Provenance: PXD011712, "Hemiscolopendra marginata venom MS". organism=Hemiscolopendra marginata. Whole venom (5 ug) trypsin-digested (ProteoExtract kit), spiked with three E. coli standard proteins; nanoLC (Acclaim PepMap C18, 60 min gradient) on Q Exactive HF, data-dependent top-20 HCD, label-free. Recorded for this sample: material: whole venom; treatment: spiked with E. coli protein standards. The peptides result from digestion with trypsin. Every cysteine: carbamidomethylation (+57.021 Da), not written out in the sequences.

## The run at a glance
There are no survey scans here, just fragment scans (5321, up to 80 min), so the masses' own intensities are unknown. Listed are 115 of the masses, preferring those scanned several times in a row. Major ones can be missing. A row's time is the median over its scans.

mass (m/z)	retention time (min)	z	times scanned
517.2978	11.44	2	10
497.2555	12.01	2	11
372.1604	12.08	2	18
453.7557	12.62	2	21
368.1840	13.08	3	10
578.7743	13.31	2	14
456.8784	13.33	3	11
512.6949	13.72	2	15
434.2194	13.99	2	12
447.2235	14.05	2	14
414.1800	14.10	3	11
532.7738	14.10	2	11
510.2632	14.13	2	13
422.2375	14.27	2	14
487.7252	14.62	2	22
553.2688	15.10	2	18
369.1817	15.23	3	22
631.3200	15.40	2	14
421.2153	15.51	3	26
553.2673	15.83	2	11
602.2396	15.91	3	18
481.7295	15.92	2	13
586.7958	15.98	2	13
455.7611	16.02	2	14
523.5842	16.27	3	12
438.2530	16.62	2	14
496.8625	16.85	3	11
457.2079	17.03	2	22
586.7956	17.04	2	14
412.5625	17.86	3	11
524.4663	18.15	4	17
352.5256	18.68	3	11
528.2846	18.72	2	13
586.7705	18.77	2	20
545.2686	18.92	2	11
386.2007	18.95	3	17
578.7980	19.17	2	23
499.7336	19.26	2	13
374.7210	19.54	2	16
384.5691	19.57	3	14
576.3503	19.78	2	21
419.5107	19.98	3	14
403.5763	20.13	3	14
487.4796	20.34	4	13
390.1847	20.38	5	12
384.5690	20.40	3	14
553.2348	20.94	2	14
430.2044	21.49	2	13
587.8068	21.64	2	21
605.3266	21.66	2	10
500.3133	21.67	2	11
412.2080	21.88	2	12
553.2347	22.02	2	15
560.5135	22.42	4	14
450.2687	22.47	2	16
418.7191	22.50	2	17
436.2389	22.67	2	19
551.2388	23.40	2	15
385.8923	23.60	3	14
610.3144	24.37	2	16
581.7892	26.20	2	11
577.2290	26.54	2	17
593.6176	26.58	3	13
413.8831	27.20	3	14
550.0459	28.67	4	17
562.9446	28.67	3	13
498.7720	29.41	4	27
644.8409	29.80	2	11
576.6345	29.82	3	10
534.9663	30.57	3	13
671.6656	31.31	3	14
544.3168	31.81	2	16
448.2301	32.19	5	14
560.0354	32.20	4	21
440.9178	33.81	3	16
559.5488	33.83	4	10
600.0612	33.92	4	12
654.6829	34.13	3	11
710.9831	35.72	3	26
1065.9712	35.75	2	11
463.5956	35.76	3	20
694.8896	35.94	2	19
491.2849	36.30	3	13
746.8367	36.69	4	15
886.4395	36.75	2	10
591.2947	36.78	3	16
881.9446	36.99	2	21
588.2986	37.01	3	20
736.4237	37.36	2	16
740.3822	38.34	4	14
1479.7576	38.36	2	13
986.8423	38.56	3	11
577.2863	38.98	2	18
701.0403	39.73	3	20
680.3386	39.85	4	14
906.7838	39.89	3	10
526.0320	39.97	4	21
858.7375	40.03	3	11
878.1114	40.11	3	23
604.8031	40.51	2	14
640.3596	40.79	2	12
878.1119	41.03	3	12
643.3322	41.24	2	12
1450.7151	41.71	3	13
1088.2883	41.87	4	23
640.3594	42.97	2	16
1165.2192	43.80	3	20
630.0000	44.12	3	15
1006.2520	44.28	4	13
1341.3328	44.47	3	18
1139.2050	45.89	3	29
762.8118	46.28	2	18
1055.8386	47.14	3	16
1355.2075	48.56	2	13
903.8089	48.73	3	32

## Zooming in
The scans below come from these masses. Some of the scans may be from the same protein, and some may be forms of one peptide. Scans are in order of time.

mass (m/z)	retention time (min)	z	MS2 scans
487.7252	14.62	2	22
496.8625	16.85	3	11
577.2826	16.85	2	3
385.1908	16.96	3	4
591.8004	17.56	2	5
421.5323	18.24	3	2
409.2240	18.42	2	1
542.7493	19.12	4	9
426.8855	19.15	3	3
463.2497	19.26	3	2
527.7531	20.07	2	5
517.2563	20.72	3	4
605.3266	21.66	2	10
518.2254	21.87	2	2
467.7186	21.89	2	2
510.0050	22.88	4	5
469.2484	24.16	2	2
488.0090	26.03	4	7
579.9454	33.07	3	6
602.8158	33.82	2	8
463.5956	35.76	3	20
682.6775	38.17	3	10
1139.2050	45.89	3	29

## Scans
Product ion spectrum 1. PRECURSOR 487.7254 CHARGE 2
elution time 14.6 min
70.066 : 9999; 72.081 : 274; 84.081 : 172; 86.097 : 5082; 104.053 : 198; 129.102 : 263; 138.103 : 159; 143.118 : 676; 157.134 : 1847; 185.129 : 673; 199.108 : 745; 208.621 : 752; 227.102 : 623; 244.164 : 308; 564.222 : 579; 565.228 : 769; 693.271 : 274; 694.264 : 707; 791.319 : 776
First choice: LAPECCPK 0.98
From: SLPTX10 (A0A646QF41, Hemiscolopendra marginata)
Fragment ions:
| m/z | ion |
|---|---|
| 244.164 | y2 |
| 564.222 | y4 |
| 693.271 | y5 |
| 185.129 | b2 |
| 129.102 | y1-18 |
| 157.134 | a2 |
| 199.108 | internal-PE-28 |
| 227.102 | internal-PE |
| 70.066 | immonium P |
| 84.081 | immonium K-17 |
| 86.097 | immonium L/I |

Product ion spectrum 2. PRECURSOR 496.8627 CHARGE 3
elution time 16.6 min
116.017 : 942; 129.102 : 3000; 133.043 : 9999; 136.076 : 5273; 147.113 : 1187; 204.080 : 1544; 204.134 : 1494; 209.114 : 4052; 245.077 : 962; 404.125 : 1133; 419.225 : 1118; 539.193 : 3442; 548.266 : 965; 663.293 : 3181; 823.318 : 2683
First choice: CADGYVCDESQGK 0.99
From: SLPTX4 (A0A646QID0, Hemiscolopendra marginata)
Fragment ions:
| m/z | ion |
|---|---|
| 147.113 | y1 |
| 204.134 | y2 |
| 419.225 | y4 |
| 548.266 | y5 |
| 663.293 | y6 |
| 823.318 | y7 |
| 404.125 | b4 |
| 129.102 | y1-18 |
| 133.043 | a1 |
| 204.080 | a2 |
| 245.077 | internal-DE |
| 136.076 | immonium Y |

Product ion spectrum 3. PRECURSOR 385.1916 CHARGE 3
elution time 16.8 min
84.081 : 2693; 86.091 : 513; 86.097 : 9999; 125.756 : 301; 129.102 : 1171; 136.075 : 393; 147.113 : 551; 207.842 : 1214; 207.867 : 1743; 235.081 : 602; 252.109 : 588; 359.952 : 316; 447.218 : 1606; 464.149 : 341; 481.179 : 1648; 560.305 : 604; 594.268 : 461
First choice: NHGGDILDNAK 0.99
From: Venom protein (A0A646QD24, Hemiscolopendra marginata)
Fragment ions:
| m/z | ion |
|---|---|
| 147.113 | y1 |
| 447.218 | y4 |
| 560.305 | y5 |
| 252.109 | b2 |
| 481.179 | b5 |
| 594.268 | b6 |
| 129.102 | y1-18 |
| 235.081 | b2-17 |
| 464.149 | b5-17 |
| 84.081 | immonium K-17 |
| 86.097 | immonium L/I |

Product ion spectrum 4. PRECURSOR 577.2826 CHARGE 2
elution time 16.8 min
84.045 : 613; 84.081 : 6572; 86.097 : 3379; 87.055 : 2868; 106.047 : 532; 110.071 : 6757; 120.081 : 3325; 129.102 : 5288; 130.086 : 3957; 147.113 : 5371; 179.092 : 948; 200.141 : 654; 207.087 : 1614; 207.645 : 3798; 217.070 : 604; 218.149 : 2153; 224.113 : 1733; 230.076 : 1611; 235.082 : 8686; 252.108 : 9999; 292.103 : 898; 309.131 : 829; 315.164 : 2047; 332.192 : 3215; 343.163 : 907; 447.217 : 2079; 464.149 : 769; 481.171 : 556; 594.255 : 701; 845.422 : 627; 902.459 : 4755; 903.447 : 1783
Same neutral mass as scan 3, at another charge and at about the same time. Shared peaks include scan 3's b2, b5, b6, y1 and y4.
First choice: NHGGDILDNAK 0.99
From: Venom protein (A0A646QD24, Hemiscolopendra marginata)
Fragment ions:
| m/z | ion |
|---|---|
| 147.113 | y1 |
| 218.149 | y2 |
| 332.192 | y3 |
| 447.217 | y4 |
| 845.422 | y8 |
| 902.459 | y9 |
| 252.108 | b2 |
| 309.131 | b3 |
| 481.171 | b5 |
| 594.255 | b6 |
| 129.102 | y1-18 |
| 130.086 | y1-17 |
| 200.141 | y2-18 |
| 315.164 | y3-17 |
| 235.082 | b2-17 |
| 292.103 | b3-17 |
| 464.149 | b5-17 |
| 87.055 | a1 |
| 224.113 | a2 |
| 230.076 | internal-DN |
| 343.163 | internal-LDN |
| 84.081 | immonium K-17 |
| 86.097 | immonium L/I |
| 110.071 | immonium H |

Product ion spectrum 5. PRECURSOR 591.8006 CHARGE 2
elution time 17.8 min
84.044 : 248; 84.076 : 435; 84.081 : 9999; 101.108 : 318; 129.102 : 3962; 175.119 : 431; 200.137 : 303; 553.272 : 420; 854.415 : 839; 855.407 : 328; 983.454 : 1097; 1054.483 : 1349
First choice: KAEGMLYTNR 0.99
From: SLPTX10 (A0A646QF41, Hemiscolopendra marginata)
Fragment ions:
| m/z | ion |
|---|---|
| 175.119 | y1 |
| 553.272 | y4 |
| 854.415 | y7 |
| 983.454 | y8 |
| 1054.483 | y9 |
| 200.137 | b2 |
| 101.108 | a1 |
| 84.044 | immonium E-18 |
| 84.081 | immonium K-17 |

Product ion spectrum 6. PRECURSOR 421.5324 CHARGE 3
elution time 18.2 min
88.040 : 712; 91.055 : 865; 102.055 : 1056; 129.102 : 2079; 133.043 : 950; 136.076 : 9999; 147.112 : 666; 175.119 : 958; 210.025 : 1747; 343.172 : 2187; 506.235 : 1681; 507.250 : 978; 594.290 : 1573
First choice: ARDYYSSCLK 0.99
From: Neprilysin (A0A646QFK0, Hemiscolopendra marginata)
Fragment ions:
| m/z | ion |
|---|---|
| 147.112 | y1 |
| 594.290 | y5 |
| 343.172 | b3 |
| 506.235 | b4 |
| 129.102 | y1-18 |
| 88.040 | immonium D |
| 133.043 | immonium C(cam) |
| 136.076 | immonium Y |

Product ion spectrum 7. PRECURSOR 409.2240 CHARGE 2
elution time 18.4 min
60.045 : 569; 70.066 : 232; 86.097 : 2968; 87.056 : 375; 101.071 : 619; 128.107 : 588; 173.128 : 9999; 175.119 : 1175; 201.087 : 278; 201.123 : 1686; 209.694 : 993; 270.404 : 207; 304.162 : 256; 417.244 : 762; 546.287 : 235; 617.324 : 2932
First choice: SIAEIER 0.95
From: Cysteine-rich venom protein (A0A646QDZ8, Hemiscolopendra marginata)
Fragment ions:
| m/z | ion |
|---|---|
| 175.119 | y1 |
| 304.162 | y2 |
| 417.244 | y3 |
| 546.287 | y4 |
| 617.324 | y5 |
| 201.123 | b2 |
| 60.045 | a1 |
| 173.128 | a2 |
| 201.087 | internal-AE |
| 86.097 | immonium L/I |

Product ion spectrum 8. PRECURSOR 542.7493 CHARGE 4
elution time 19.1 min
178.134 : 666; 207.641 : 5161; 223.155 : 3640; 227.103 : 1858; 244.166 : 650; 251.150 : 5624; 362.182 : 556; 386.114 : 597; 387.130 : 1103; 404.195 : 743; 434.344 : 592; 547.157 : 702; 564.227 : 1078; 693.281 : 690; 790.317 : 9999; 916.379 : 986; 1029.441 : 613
First choice: HLENNRCNQVLPECCPK 0.90
From: SLPTX10 (A0A646QDC3, Hemiscolopendra marginata)
Fragment ions:
| m/z | ion |
|---|---|
| 244.166 | y2 |
| 404.195 | y3 |
| 564.227 | y4 |
| 790.317 | y6 |
| 251.150 | b2 |
| 362.182 | b3-18 |
| 223.155 | a2 |
| 227.103 | internal-PE |

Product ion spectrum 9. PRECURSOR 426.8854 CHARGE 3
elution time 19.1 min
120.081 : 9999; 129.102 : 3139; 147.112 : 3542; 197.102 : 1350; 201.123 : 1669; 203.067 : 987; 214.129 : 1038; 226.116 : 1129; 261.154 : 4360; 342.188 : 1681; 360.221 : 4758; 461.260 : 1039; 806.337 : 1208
First choice: GRQFSDDIVNK 0.99
From: Venom protein (A0A646QEM9, Hemiscolopendra marginata)
Fragment ions:
| m/z | ion |
|---|---|
| 147.112 | y1 |
| 261.154 | y2 |
| 360.221 | y3 |
| 214.129 | b2 |
| 342.188 | b3 |
| 806.337 | b7 |
| 129.102 | y1-18 |
| 197.102 | b2-17 |
| 203.067 | internal-SD |
| 120.081 | immonium F |

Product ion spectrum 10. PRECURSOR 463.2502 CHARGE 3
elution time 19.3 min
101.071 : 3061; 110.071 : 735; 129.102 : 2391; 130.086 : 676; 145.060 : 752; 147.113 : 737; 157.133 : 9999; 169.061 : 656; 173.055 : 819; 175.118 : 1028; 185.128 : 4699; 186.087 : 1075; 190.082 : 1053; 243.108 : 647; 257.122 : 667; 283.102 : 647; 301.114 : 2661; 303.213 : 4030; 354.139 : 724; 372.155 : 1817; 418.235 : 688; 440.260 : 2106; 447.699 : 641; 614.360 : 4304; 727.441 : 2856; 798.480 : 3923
First choice: unassigned

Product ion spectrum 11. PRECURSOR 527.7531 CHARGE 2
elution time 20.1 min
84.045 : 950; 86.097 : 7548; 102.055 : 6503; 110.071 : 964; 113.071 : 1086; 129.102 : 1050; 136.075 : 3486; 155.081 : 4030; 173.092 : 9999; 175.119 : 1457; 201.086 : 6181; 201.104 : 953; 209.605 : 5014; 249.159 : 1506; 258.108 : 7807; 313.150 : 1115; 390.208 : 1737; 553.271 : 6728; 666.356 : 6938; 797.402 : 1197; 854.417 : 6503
Relative to scan 5, this peptide measures about 128.10 Da lighter. Shared peaks include scan 5's y1, y4 and y7.
First choice: AEGMLYTNR 0.99
From: SLPTX10 (A0A646QF41, Hemiscolopendra marginata)
Fragment ions:
| m/z | ion |
|---|---|
| 175.119 | y1 |
| 390.208 | y3 |
| 553.271 | y4 |
| 666.356 | y5 |
| 797.402 | y6 |
| 854.417 | y7 |
| 201.086 | b2 |
| 258.108 | b3 |
| 173.092 | a2 |
| 84.045 | immonium E-18 |
| 86.097 | immonium L/I |
| 102.055 | immonium E |
| 136.075 | immonium Y |

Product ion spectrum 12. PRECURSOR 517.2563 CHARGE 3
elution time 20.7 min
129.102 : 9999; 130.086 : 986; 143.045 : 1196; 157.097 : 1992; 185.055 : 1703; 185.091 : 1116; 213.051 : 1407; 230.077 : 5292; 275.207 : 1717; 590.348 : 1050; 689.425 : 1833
First choice: DNSPSQTMVSDIKK 0.90
From: Venom protein (A0A646QDF2, Hemiscolopendra marginata)
Fragment ions:
| m/z | ion |
|---|---|
| 275.207 | y2 |
| 590.348 | y5 |
| 689.425 | y6 |
| 230.077 | b2 |
| 129.102 | y1-18 |
| 130.086 | y1-17 |
| 213.051 | b2-17 |
| 157.097 | internal-SP-28 |
| 185.091 | internal-SP |

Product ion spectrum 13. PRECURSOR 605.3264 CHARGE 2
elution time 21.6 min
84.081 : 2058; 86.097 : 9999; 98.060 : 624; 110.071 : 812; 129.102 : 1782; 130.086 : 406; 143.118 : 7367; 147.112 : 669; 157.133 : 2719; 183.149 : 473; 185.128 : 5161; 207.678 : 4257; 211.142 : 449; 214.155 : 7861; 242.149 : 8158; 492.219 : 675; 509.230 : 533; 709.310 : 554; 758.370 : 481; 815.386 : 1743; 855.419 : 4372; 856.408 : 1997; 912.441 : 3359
First choice: no confident match

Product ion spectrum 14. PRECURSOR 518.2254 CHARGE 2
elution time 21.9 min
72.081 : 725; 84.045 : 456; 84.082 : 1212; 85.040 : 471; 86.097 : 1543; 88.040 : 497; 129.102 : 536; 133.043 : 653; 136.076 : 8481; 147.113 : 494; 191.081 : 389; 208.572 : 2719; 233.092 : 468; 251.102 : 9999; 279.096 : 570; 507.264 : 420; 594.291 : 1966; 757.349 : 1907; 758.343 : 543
Compared with scan 6, this peptide measures about 227.14 Da lighter. The peaks in common include scan 6's y1 and y5. Moved by the same mass: scan 6's b4 to 279.096 (b2 here).
First choice: DYYSSCLK 0.99
From: Neprilysin (A0A646QFK0, Hemiscolopendra marginata)
Fragment ions:
| m/z | ion |
|---|---|
| 147.113 | y1 |
| 507.264 | y4 |
| 594.291 | y5 |
| 757.349 | y6 |
| 279.096 | b2 |
| 129.102 | y1-18 |
| 88.040 | a1 |
| 251.102 | a2 |
| 84.082 | immonium K-17 |
| 86.097 | immonium L/I |
| 133.043 | immonium C(cam) |
| 136.076 | immonium Y |

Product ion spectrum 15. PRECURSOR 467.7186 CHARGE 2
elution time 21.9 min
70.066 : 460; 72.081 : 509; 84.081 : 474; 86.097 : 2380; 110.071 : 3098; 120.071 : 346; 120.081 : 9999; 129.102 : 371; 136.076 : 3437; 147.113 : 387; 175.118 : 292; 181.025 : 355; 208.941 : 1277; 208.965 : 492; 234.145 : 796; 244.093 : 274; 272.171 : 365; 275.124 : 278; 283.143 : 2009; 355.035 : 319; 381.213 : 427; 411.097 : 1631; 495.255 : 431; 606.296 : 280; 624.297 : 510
First choice: FYENFSK 0.99
From: Neprilysin (A0A646QFK0, Hemiscolopendra marginata)
Fragment ions:
| m/z | ion |
|---|---|
| 147.113 | y1 |
| 234.145 | y2 |
| 381.213 | y3 |
| 495.255 | y4 |
| 624.297 | y5 |
| 129.102 | y1-18 |
| 283.143 | a2 |
| 244.093 | internal-EN |
| 84.081 | immonium K-17 |
| 120.081 | immonium F |
| 136.076 | immonium Y |

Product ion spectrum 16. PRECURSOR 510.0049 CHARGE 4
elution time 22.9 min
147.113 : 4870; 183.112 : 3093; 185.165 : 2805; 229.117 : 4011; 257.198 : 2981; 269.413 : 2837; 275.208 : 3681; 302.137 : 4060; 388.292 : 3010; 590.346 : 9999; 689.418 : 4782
Relative to scan 12, the neutral mass is about 487.24 Da heavier. Recurring here: scan 12's y2, y5 and y6.
First choice: IDMKDNSPSQTMVSDIKK 0.90
From: Venom protein (A0A646QDF2, Hemiscolopendra marginata)
Fragment ions:
| m/z | ion |
|---|---|
| 147.113 | y1 |
| 275.208 | y2 |
| 388.292 | y3 |
| 590.346 | y5 |
| 689.418 | y6 |
| 229.117 | b2 |
| 257.198 | y2-18 |

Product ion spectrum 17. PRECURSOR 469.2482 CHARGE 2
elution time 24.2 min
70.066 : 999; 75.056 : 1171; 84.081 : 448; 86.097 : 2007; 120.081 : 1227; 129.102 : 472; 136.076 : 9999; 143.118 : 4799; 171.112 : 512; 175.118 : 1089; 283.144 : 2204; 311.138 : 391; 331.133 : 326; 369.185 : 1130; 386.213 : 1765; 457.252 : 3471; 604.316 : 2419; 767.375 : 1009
First choice: GIYFAPNR 0.99
From: Neprilysin (A0A646QFK0, Hemiscolopendra marginata)
Fragment ions:
| m/z | ion |
|---|---|
| 175.118 | y1 |
| 386.213 | y3 |
| 457.252 | y4 |
| 604.316 | y5 |
| 767.375 | y6 |
| 171.112 | b2 |
| 369.185 | y3-17 |
| 143.118 | a2 |
| 283.144 | internal-YF-28 |
| 311.138 | internal-YF |
| 70.066 | immonium P |
| 86.097 | immonium L/I |
| 120.081 | immonium F |
| 136.076 | immonium Y |

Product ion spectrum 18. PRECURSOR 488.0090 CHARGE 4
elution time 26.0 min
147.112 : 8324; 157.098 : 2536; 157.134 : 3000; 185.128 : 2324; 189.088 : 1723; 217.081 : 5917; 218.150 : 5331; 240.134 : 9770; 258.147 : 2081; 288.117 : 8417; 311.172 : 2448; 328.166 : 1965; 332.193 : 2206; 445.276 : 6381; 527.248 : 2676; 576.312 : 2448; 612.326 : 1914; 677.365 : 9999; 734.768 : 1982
First choice: EKSEAIKTTFHTMLNAK 0.90
From: Venom protein (A0A646QDF2, Hemiscolopendra marginata)
Fragment ions:
| m/z | ion |
|---|---|
| 147.112 | y1 |
| 218.150 | y2 |
| 332.193 | y3 |
| 445.276 | y4 |
| 576.312 | y5 |
| 677.365 | y6 |
| 258.147 | b2 |
| 240.134 | b2-18 |
| 527.248 | b5-18 |
| 157.134 | internal-AI-28 |
| 185.128 | internal-AI |
| 189.088 | internal-SE-28 |
| 217.081 | internal-SE |
| 288.117 | internal-SEA |

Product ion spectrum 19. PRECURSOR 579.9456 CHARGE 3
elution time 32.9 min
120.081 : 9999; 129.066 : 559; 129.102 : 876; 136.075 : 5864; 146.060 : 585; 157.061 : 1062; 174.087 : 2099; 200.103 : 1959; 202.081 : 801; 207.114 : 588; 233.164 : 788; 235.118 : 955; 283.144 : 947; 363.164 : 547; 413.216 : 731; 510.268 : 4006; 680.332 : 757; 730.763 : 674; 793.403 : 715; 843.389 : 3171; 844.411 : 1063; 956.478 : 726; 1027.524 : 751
First choice: NSFYAQALGEFPHEK 0.90
From: Venom protein (A0A646QFF7, Hemiscolopendra marginata)
Fragment ions:
| m/z | ion |
|---|---|
| 413.216 | y3 |
| 207.114 | y3^2+ |
| 510.268 | y4 |
| 843.389 | y7 |
| 956.478 | y8 |
| 1027.524 | y9 |
| 202.081 | b2 |
| 129.102 | y1-18 |
| 174.087 | a2 |
| 200.103 | internal-AQ |
| 235.118 | internal-PH |
| 363.164 | internal-YAQ |
| 120.081 | immonium F |
| 136.075 | immonium Y |

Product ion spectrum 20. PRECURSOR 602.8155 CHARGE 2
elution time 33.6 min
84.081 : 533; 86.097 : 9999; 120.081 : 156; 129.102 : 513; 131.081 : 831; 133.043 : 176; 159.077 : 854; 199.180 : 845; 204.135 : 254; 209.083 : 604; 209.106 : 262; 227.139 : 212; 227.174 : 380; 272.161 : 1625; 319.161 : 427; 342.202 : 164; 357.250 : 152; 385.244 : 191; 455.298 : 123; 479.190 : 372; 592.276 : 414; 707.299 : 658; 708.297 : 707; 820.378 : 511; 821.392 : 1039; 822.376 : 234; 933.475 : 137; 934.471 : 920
First choice: SAILLDLCDGK 0.99
From: Cysteine-rich venom protein (A0A646QDZ8, Hemiscolopendra marginata)
Fragment ions:
| m/z | ion |
|---|---|
| 204.135 | y2 |
| 319.161 | y3 |
| 479.190 | y4 |
| 592.276 | y5 |
| 707.299 | y6 |
| 820.378 | y7 |
| 933.475 | y8 |
| 159.077 | b2 |
| 272.161 | b3 |
| 385.244 | b4 |
| 129.102 | y1-18 |
| 131.081 | a2 |
| 357.250 | a4 |
| 199.180 | internal-IL-28 |
| 227.174 | internal-IL |
| 342.202 | internal-LLD |
| 84.081 | immonium K-17 |
| 86.097 | immonium L/I |
| 133.043 | immonium C(cam) |

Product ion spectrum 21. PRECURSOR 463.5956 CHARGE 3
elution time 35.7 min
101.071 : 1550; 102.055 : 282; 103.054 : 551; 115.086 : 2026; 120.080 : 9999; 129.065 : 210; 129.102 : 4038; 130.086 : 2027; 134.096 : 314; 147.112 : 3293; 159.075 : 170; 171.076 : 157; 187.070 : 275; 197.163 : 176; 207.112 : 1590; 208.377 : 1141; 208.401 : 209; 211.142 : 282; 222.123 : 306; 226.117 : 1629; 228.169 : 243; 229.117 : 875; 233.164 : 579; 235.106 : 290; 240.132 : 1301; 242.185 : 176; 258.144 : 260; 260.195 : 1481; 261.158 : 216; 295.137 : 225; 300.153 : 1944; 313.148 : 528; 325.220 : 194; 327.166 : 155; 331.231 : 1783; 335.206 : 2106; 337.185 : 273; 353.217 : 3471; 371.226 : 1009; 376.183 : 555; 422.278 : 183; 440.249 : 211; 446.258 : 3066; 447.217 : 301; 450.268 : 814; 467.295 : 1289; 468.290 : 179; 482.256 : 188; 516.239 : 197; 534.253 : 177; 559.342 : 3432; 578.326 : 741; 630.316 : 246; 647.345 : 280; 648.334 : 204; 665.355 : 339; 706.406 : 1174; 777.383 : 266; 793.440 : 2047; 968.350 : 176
First choice: EKLPQSFLDALK 0.90
From: SLPTX10 (A0A646QF41, Hemiscolopendra marginata)
Fragment ions:
| m/z | ion |
|---|---|
| 147.112 | y1 |
| 260.195 | y2 |
| 331.231 | y3 |
| 446.258 | y4 |
| 559.342 | y5 |
| 706.406 | y6 |
| 793.440 | y7 |
| 258.144 | b2 |
| 371.226 | b3 |
| 129.102 | y1-18 |
| 130.086 | y1-17 |
| 242.185 | y2-18 |
| 240.132 | b2-18 |
| 353.217 | b3-18 |
| 450.268 | b4-18 |
| 578.326 | b5-18 |
| 665.355 | b6-18 |
| 102.055 | a1 |
| 159.075 | internal-DA-28 |
| 187.070 | internal-DA |
| 207.112 | internal-SF-28 |
| 211.142 | internal-LP |
| 226.117 | internal-PQ |
| 229.117 | internal-LD |
| 233.164 | internal-FL-28 |
| 235.106 | internal-SF |
| 261.158 | internal-FL |
| 295.137 | internal-PQS-18 |
| 300.153 | internal-LDA |
| 313.148 | internal-PQS |
| 376.183 | internal-FLD |
| 467.295 | internal-KLPQ |
| 101.071 | immonium Q |
| 120.080 | immonium F |

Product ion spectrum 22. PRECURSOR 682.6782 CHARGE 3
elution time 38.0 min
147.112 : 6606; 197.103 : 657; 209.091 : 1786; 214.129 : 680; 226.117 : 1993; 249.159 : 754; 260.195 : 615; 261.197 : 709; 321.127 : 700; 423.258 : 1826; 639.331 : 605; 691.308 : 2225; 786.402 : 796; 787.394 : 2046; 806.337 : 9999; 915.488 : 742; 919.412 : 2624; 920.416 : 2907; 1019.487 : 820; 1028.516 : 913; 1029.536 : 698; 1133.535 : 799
Against scan 9, the neutral mass is about 767.38 Da heavier. Recurring here: that scan's b2, b7 and y1.
First choice: GRQFSDDIVNKFTDYLK 0.99
From: Venom protein (A0A646QEM9, Hemiscolopendra marginata)
Fragment ions:
| m/z | ion |
|---|---|
| 147.112 | y1 |
| 260.195 | y2 |
| 423.258 | y3 |
| 639.331 | y5 |
| 786.402 | y6 |
| 214.129 | b2 |
| 691.308 | b6 |
| 806.337 | b7 |
| 919.412 | b8 |
| 197.103 | b2-17 |
| 920.416 | b8 13C |

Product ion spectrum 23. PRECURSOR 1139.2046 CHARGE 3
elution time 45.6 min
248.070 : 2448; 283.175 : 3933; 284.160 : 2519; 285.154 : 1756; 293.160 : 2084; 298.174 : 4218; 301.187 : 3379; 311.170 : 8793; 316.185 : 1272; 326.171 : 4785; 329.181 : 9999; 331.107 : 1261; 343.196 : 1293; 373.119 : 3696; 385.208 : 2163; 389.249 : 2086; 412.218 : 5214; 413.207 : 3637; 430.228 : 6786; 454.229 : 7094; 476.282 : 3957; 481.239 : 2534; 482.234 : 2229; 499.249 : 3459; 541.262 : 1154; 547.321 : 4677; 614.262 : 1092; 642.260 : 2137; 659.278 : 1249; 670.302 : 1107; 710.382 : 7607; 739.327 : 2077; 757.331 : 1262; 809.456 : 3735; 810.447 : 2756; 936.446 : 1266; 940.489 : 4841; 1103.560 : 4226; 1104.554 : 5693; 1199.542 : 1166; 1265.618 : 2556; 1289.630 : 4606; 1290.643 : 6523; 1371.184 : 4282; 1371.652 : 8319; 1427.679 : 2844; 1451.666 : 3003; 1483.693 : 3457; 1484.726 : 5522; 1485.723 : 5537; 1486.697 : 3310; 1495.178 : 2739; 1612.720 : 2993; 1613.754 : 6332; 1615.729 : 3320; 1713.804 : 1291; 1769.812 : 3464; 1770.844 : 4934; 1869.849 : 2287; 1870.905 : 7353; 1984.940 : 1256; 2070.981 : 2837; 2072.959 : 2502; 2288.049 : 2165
First choice: no reliable match

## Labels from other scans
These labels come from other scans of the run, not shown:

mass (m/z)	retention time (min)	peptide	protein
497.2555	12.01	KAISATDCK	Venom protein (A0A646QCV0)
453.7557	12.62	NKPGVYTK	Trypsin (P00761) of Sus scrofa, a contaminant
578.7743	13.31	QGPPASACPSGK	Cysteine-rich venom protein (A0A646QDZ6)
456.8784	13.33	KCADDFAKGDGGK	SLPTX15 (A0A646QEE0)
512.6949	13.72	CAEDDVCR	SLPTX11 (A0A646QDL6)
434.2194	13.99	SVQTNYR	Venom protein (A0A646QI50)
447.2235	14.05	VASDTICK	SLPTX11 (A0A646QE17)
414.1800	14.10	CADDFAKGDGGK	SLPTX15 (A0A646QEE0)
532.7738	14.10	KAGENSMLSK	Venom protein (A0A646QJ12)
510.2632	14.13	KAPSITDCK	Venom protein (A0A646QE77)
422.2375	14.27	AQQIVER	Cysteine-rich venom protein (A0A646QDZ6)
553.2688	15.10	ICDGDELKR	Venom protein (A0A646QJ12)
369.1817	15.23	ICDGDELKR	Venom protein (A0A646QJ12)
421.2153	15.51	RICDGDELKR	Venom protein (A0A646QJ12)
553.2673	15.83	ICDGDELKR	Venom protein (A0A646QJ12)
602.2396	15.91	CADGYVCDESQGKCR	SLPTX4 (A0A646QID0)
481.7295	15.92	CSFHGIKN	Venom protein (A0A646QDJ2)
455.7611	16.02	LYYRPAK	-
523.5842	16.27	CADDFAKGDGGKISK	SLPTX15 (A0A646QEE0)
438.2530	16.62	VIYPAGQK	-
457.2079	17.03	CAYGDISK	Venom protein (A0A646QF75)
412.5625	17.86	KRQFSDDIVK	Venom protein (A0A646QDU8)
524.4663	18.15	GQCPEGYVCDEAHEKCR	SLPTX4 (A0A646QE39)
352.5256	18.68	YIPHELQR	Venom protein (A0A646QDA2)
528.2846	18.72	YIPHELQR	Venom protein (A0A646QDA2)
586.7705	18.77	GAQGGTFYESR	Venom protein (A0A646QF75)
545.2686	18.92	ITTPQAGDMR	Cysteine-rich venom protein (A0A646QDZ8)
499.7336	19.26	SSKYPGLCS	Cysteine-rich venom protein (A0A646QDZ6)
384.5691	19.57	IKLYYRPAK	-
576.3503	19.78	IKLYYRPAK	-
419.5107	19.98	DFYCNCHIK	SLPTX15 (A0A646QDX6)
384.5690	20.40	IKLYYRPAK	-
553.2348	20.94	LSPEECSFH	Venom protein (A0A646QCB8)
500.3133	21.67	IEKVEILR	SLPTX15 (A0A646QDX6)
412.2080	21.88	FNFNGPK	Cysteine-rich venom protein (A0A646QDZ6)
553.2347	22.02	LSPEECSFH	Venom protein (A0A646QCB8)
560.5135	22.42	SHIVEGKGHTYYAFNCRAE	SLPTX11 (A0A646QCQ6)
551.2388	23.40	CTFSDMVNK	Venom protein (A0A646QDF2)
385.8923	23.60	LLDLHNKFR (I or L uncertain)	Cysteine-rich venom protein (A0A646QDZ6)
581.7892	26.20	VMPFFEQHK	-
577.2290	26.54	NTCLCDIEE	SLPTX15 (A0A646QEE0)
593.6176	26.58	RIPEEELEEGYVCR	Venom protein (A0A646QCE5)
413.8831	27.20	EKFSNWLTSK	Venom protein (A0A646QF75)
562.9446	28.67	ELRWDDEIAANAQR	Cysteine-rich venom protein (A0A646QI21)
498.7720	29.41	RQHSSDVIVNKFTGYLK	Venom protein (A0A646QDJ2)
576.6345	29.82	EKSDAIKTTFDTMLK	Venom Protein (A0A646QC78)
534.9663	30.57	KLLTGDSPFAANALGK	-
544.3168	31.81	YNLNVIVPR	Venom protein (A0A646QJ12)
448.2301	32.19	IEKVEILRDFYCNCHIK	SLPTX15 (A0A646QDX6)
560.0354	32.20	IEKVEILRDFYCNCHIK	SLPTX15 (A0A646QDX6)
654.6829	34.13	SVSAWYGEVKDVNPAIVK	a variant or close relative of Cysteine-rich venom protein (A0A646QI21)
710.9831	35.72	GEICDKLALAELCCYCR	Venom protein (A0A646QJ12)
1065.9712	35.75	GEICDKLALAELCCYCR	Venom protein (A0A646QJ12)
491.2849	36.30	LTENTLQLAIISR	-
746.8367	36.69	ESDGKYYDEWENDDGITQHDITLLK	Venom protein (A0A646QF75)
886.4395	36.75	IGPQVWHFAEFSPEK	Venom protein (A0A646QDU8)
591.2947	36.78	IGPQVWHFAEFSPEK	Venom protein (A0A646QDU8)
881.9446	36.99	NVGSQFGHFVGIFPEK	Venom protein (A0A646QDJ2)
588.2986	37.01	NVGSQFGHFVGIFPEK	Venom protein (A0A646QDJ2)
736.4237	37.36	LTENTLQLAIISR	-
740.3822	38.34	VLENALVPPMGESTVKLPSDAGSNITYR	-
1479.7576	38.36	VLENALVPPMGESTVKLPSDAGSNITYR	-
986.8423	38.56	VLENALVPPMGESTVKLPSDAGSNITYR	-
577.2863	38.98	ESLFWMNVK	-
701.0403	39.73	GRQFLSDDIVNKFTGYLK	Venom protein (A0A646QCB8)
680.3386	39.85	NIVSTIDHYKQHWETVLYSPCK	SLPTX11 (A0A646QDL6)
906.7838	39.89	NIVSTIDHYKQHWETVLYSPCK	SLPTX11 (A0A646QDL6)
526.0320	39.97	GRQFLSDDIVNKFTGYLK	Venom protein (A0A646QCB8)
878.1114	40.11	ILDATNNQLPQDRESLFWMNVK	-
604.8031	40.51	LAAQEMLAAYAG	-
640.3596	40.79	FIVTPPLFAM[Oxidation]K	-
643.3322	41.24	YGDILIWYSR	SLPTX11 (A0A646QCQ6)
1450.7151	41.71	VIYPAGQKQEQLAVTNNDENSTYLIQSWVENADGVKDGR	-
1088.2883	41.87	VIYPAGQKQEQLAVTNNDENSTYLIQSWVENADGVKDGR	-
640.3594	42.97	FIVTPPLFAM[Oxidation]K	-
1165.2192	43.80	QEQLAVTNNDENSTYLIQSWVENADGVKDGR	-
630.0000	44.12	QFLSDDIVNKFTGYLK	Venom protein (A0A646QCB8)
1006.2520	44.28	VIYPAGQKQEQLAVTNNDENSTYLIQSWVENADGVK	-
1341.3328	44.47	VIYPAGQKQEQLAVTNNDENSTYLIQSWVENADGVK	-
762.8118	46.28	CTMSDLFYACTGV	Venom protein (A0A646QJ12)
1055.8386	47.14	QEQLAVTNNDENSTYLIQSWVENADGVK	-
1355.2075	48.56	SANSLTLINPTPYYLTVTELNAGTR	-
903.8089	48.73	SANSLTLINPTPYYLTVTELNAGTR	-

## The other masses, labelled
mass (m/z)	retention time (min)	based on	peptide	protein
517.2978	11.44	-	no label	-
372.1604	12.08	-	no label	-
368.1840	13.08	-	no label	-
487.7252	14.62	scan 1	LAPECCPK	SLPTX10 (A0A646QF41)
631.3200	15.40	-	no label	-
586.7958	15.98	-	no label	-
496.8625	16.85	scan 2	CADGYVCDESQGK	SLPTX4 (A0A646QID0)
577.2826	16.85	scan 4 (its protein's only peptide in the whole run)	NHGGDILDNAK	Venom protein (A0A646QD24) (rests on one peptide)
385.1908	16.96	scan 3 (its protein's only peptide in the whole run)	NHGGDILDNAK	Venom protein (A0A646QD24) (rests on one peptide)
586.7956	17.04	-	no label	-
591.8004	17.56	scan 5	KAEGMLYTNR	SLPTX10 (A0A646QF41)
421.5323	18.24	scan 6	ARDYYSSCLK	Neprilysin (A0A646QFK0)
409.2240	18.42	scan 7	SIAEIER	Cysteine-rich venom protein (A0A646QDZ8)
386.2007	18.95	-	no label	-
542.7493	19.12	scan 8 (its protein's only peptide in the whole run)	HLENNRCNQVLPECCPK	SLPTX10 (A0A646QDC3) (rests on one peptide)
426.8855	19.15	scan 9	GRQFSDDIVNK	Venom protein (A0A646QEM9)
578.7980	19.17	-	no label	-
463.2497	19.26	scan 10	no label	-
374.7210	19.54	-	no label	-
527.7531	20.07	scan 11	AEGMLYTNR	SLPTX10 (A0A646QF41)
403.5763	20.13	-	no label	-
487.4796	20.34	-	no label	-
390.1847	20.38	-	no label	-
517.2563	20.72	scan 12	DNSPSQTMVSDIKK	Venom protein (A0A646QDF2)
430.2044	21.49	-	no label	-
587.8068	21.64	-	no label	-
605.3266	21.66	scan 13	no label	-
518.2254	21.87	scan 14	DYYSSCLK	Neprilysin (A0A646QFK0)
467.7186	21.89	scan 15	FYENFSK	Neprilysin (A0A646QFK0)
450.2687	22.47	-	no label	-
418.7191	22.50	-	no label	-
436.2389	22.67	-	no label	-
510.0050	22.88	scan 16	IDMKDNSPSQTMVSDIKK	Venom protein (A0A646QDF2)
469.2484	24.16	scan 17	GIYFAPNR	Neprilysin (A0A646QFK0)
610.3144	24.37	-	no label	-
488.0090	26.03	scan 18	EKSEAIKTTFHTMLNAK	Venom protein (A0A646QDF2)
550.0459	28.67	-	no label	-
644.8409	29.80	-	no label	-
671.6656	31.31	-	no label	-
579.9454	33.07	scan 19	NSFYAQALGEFPHEK	Venom protein (A0A646QFF7)
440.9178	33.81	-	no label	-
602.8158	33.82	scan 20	SAILLDLCDGK	Cysteine-rich venom protein (A0A646QDZ8)
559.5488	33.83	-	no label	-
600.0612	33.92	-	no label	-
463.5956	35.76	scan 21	EKLPQSFLDALK	SLPTX10 (A0A646QF41)
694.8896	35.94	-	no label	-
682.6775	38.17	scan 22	GRQFSDDIVNKFTDYLK	Venom protein (A0A646QEM9)
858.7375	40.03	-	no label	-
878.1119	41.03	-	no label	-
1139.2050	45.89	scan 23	no label	-

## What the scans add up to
- Scans 1, 5, 11 and 21: 4 peptides of SLPTX10 (A0A646QF41, Hemiscolopendra marginata). These scans cover residues 23-34, 41-50 and 66-73 of its 80 residues.
- Scans 6, 14, 15 and 17: 4 peptides of Neprilysin (A0A646QFK0, Hemiscolopendra marginata). These scans cover residues 124-133, 253-259 and 532-539 of its 717 residues.
- Scans 7 and 20: 2 peptides of Cysteine-rich venom protein (A0A646QDZ8, Hemiscolopendra marginata). These scans cover residues 76-93 of its 520 residues.
- Scans 9 and 22: 2 peptides of Venom protein (A0A646QEM9, Hemiscolopendra marginata). These scans cover residues 142-158 of its 178 residues.
- Scans 12, 16 and 18: 3 peptides of Venom protein (A0A646QDF2, Hemiscolopendra marginata). These scans cover residues 73-90 and 145-161 of its 178 residues.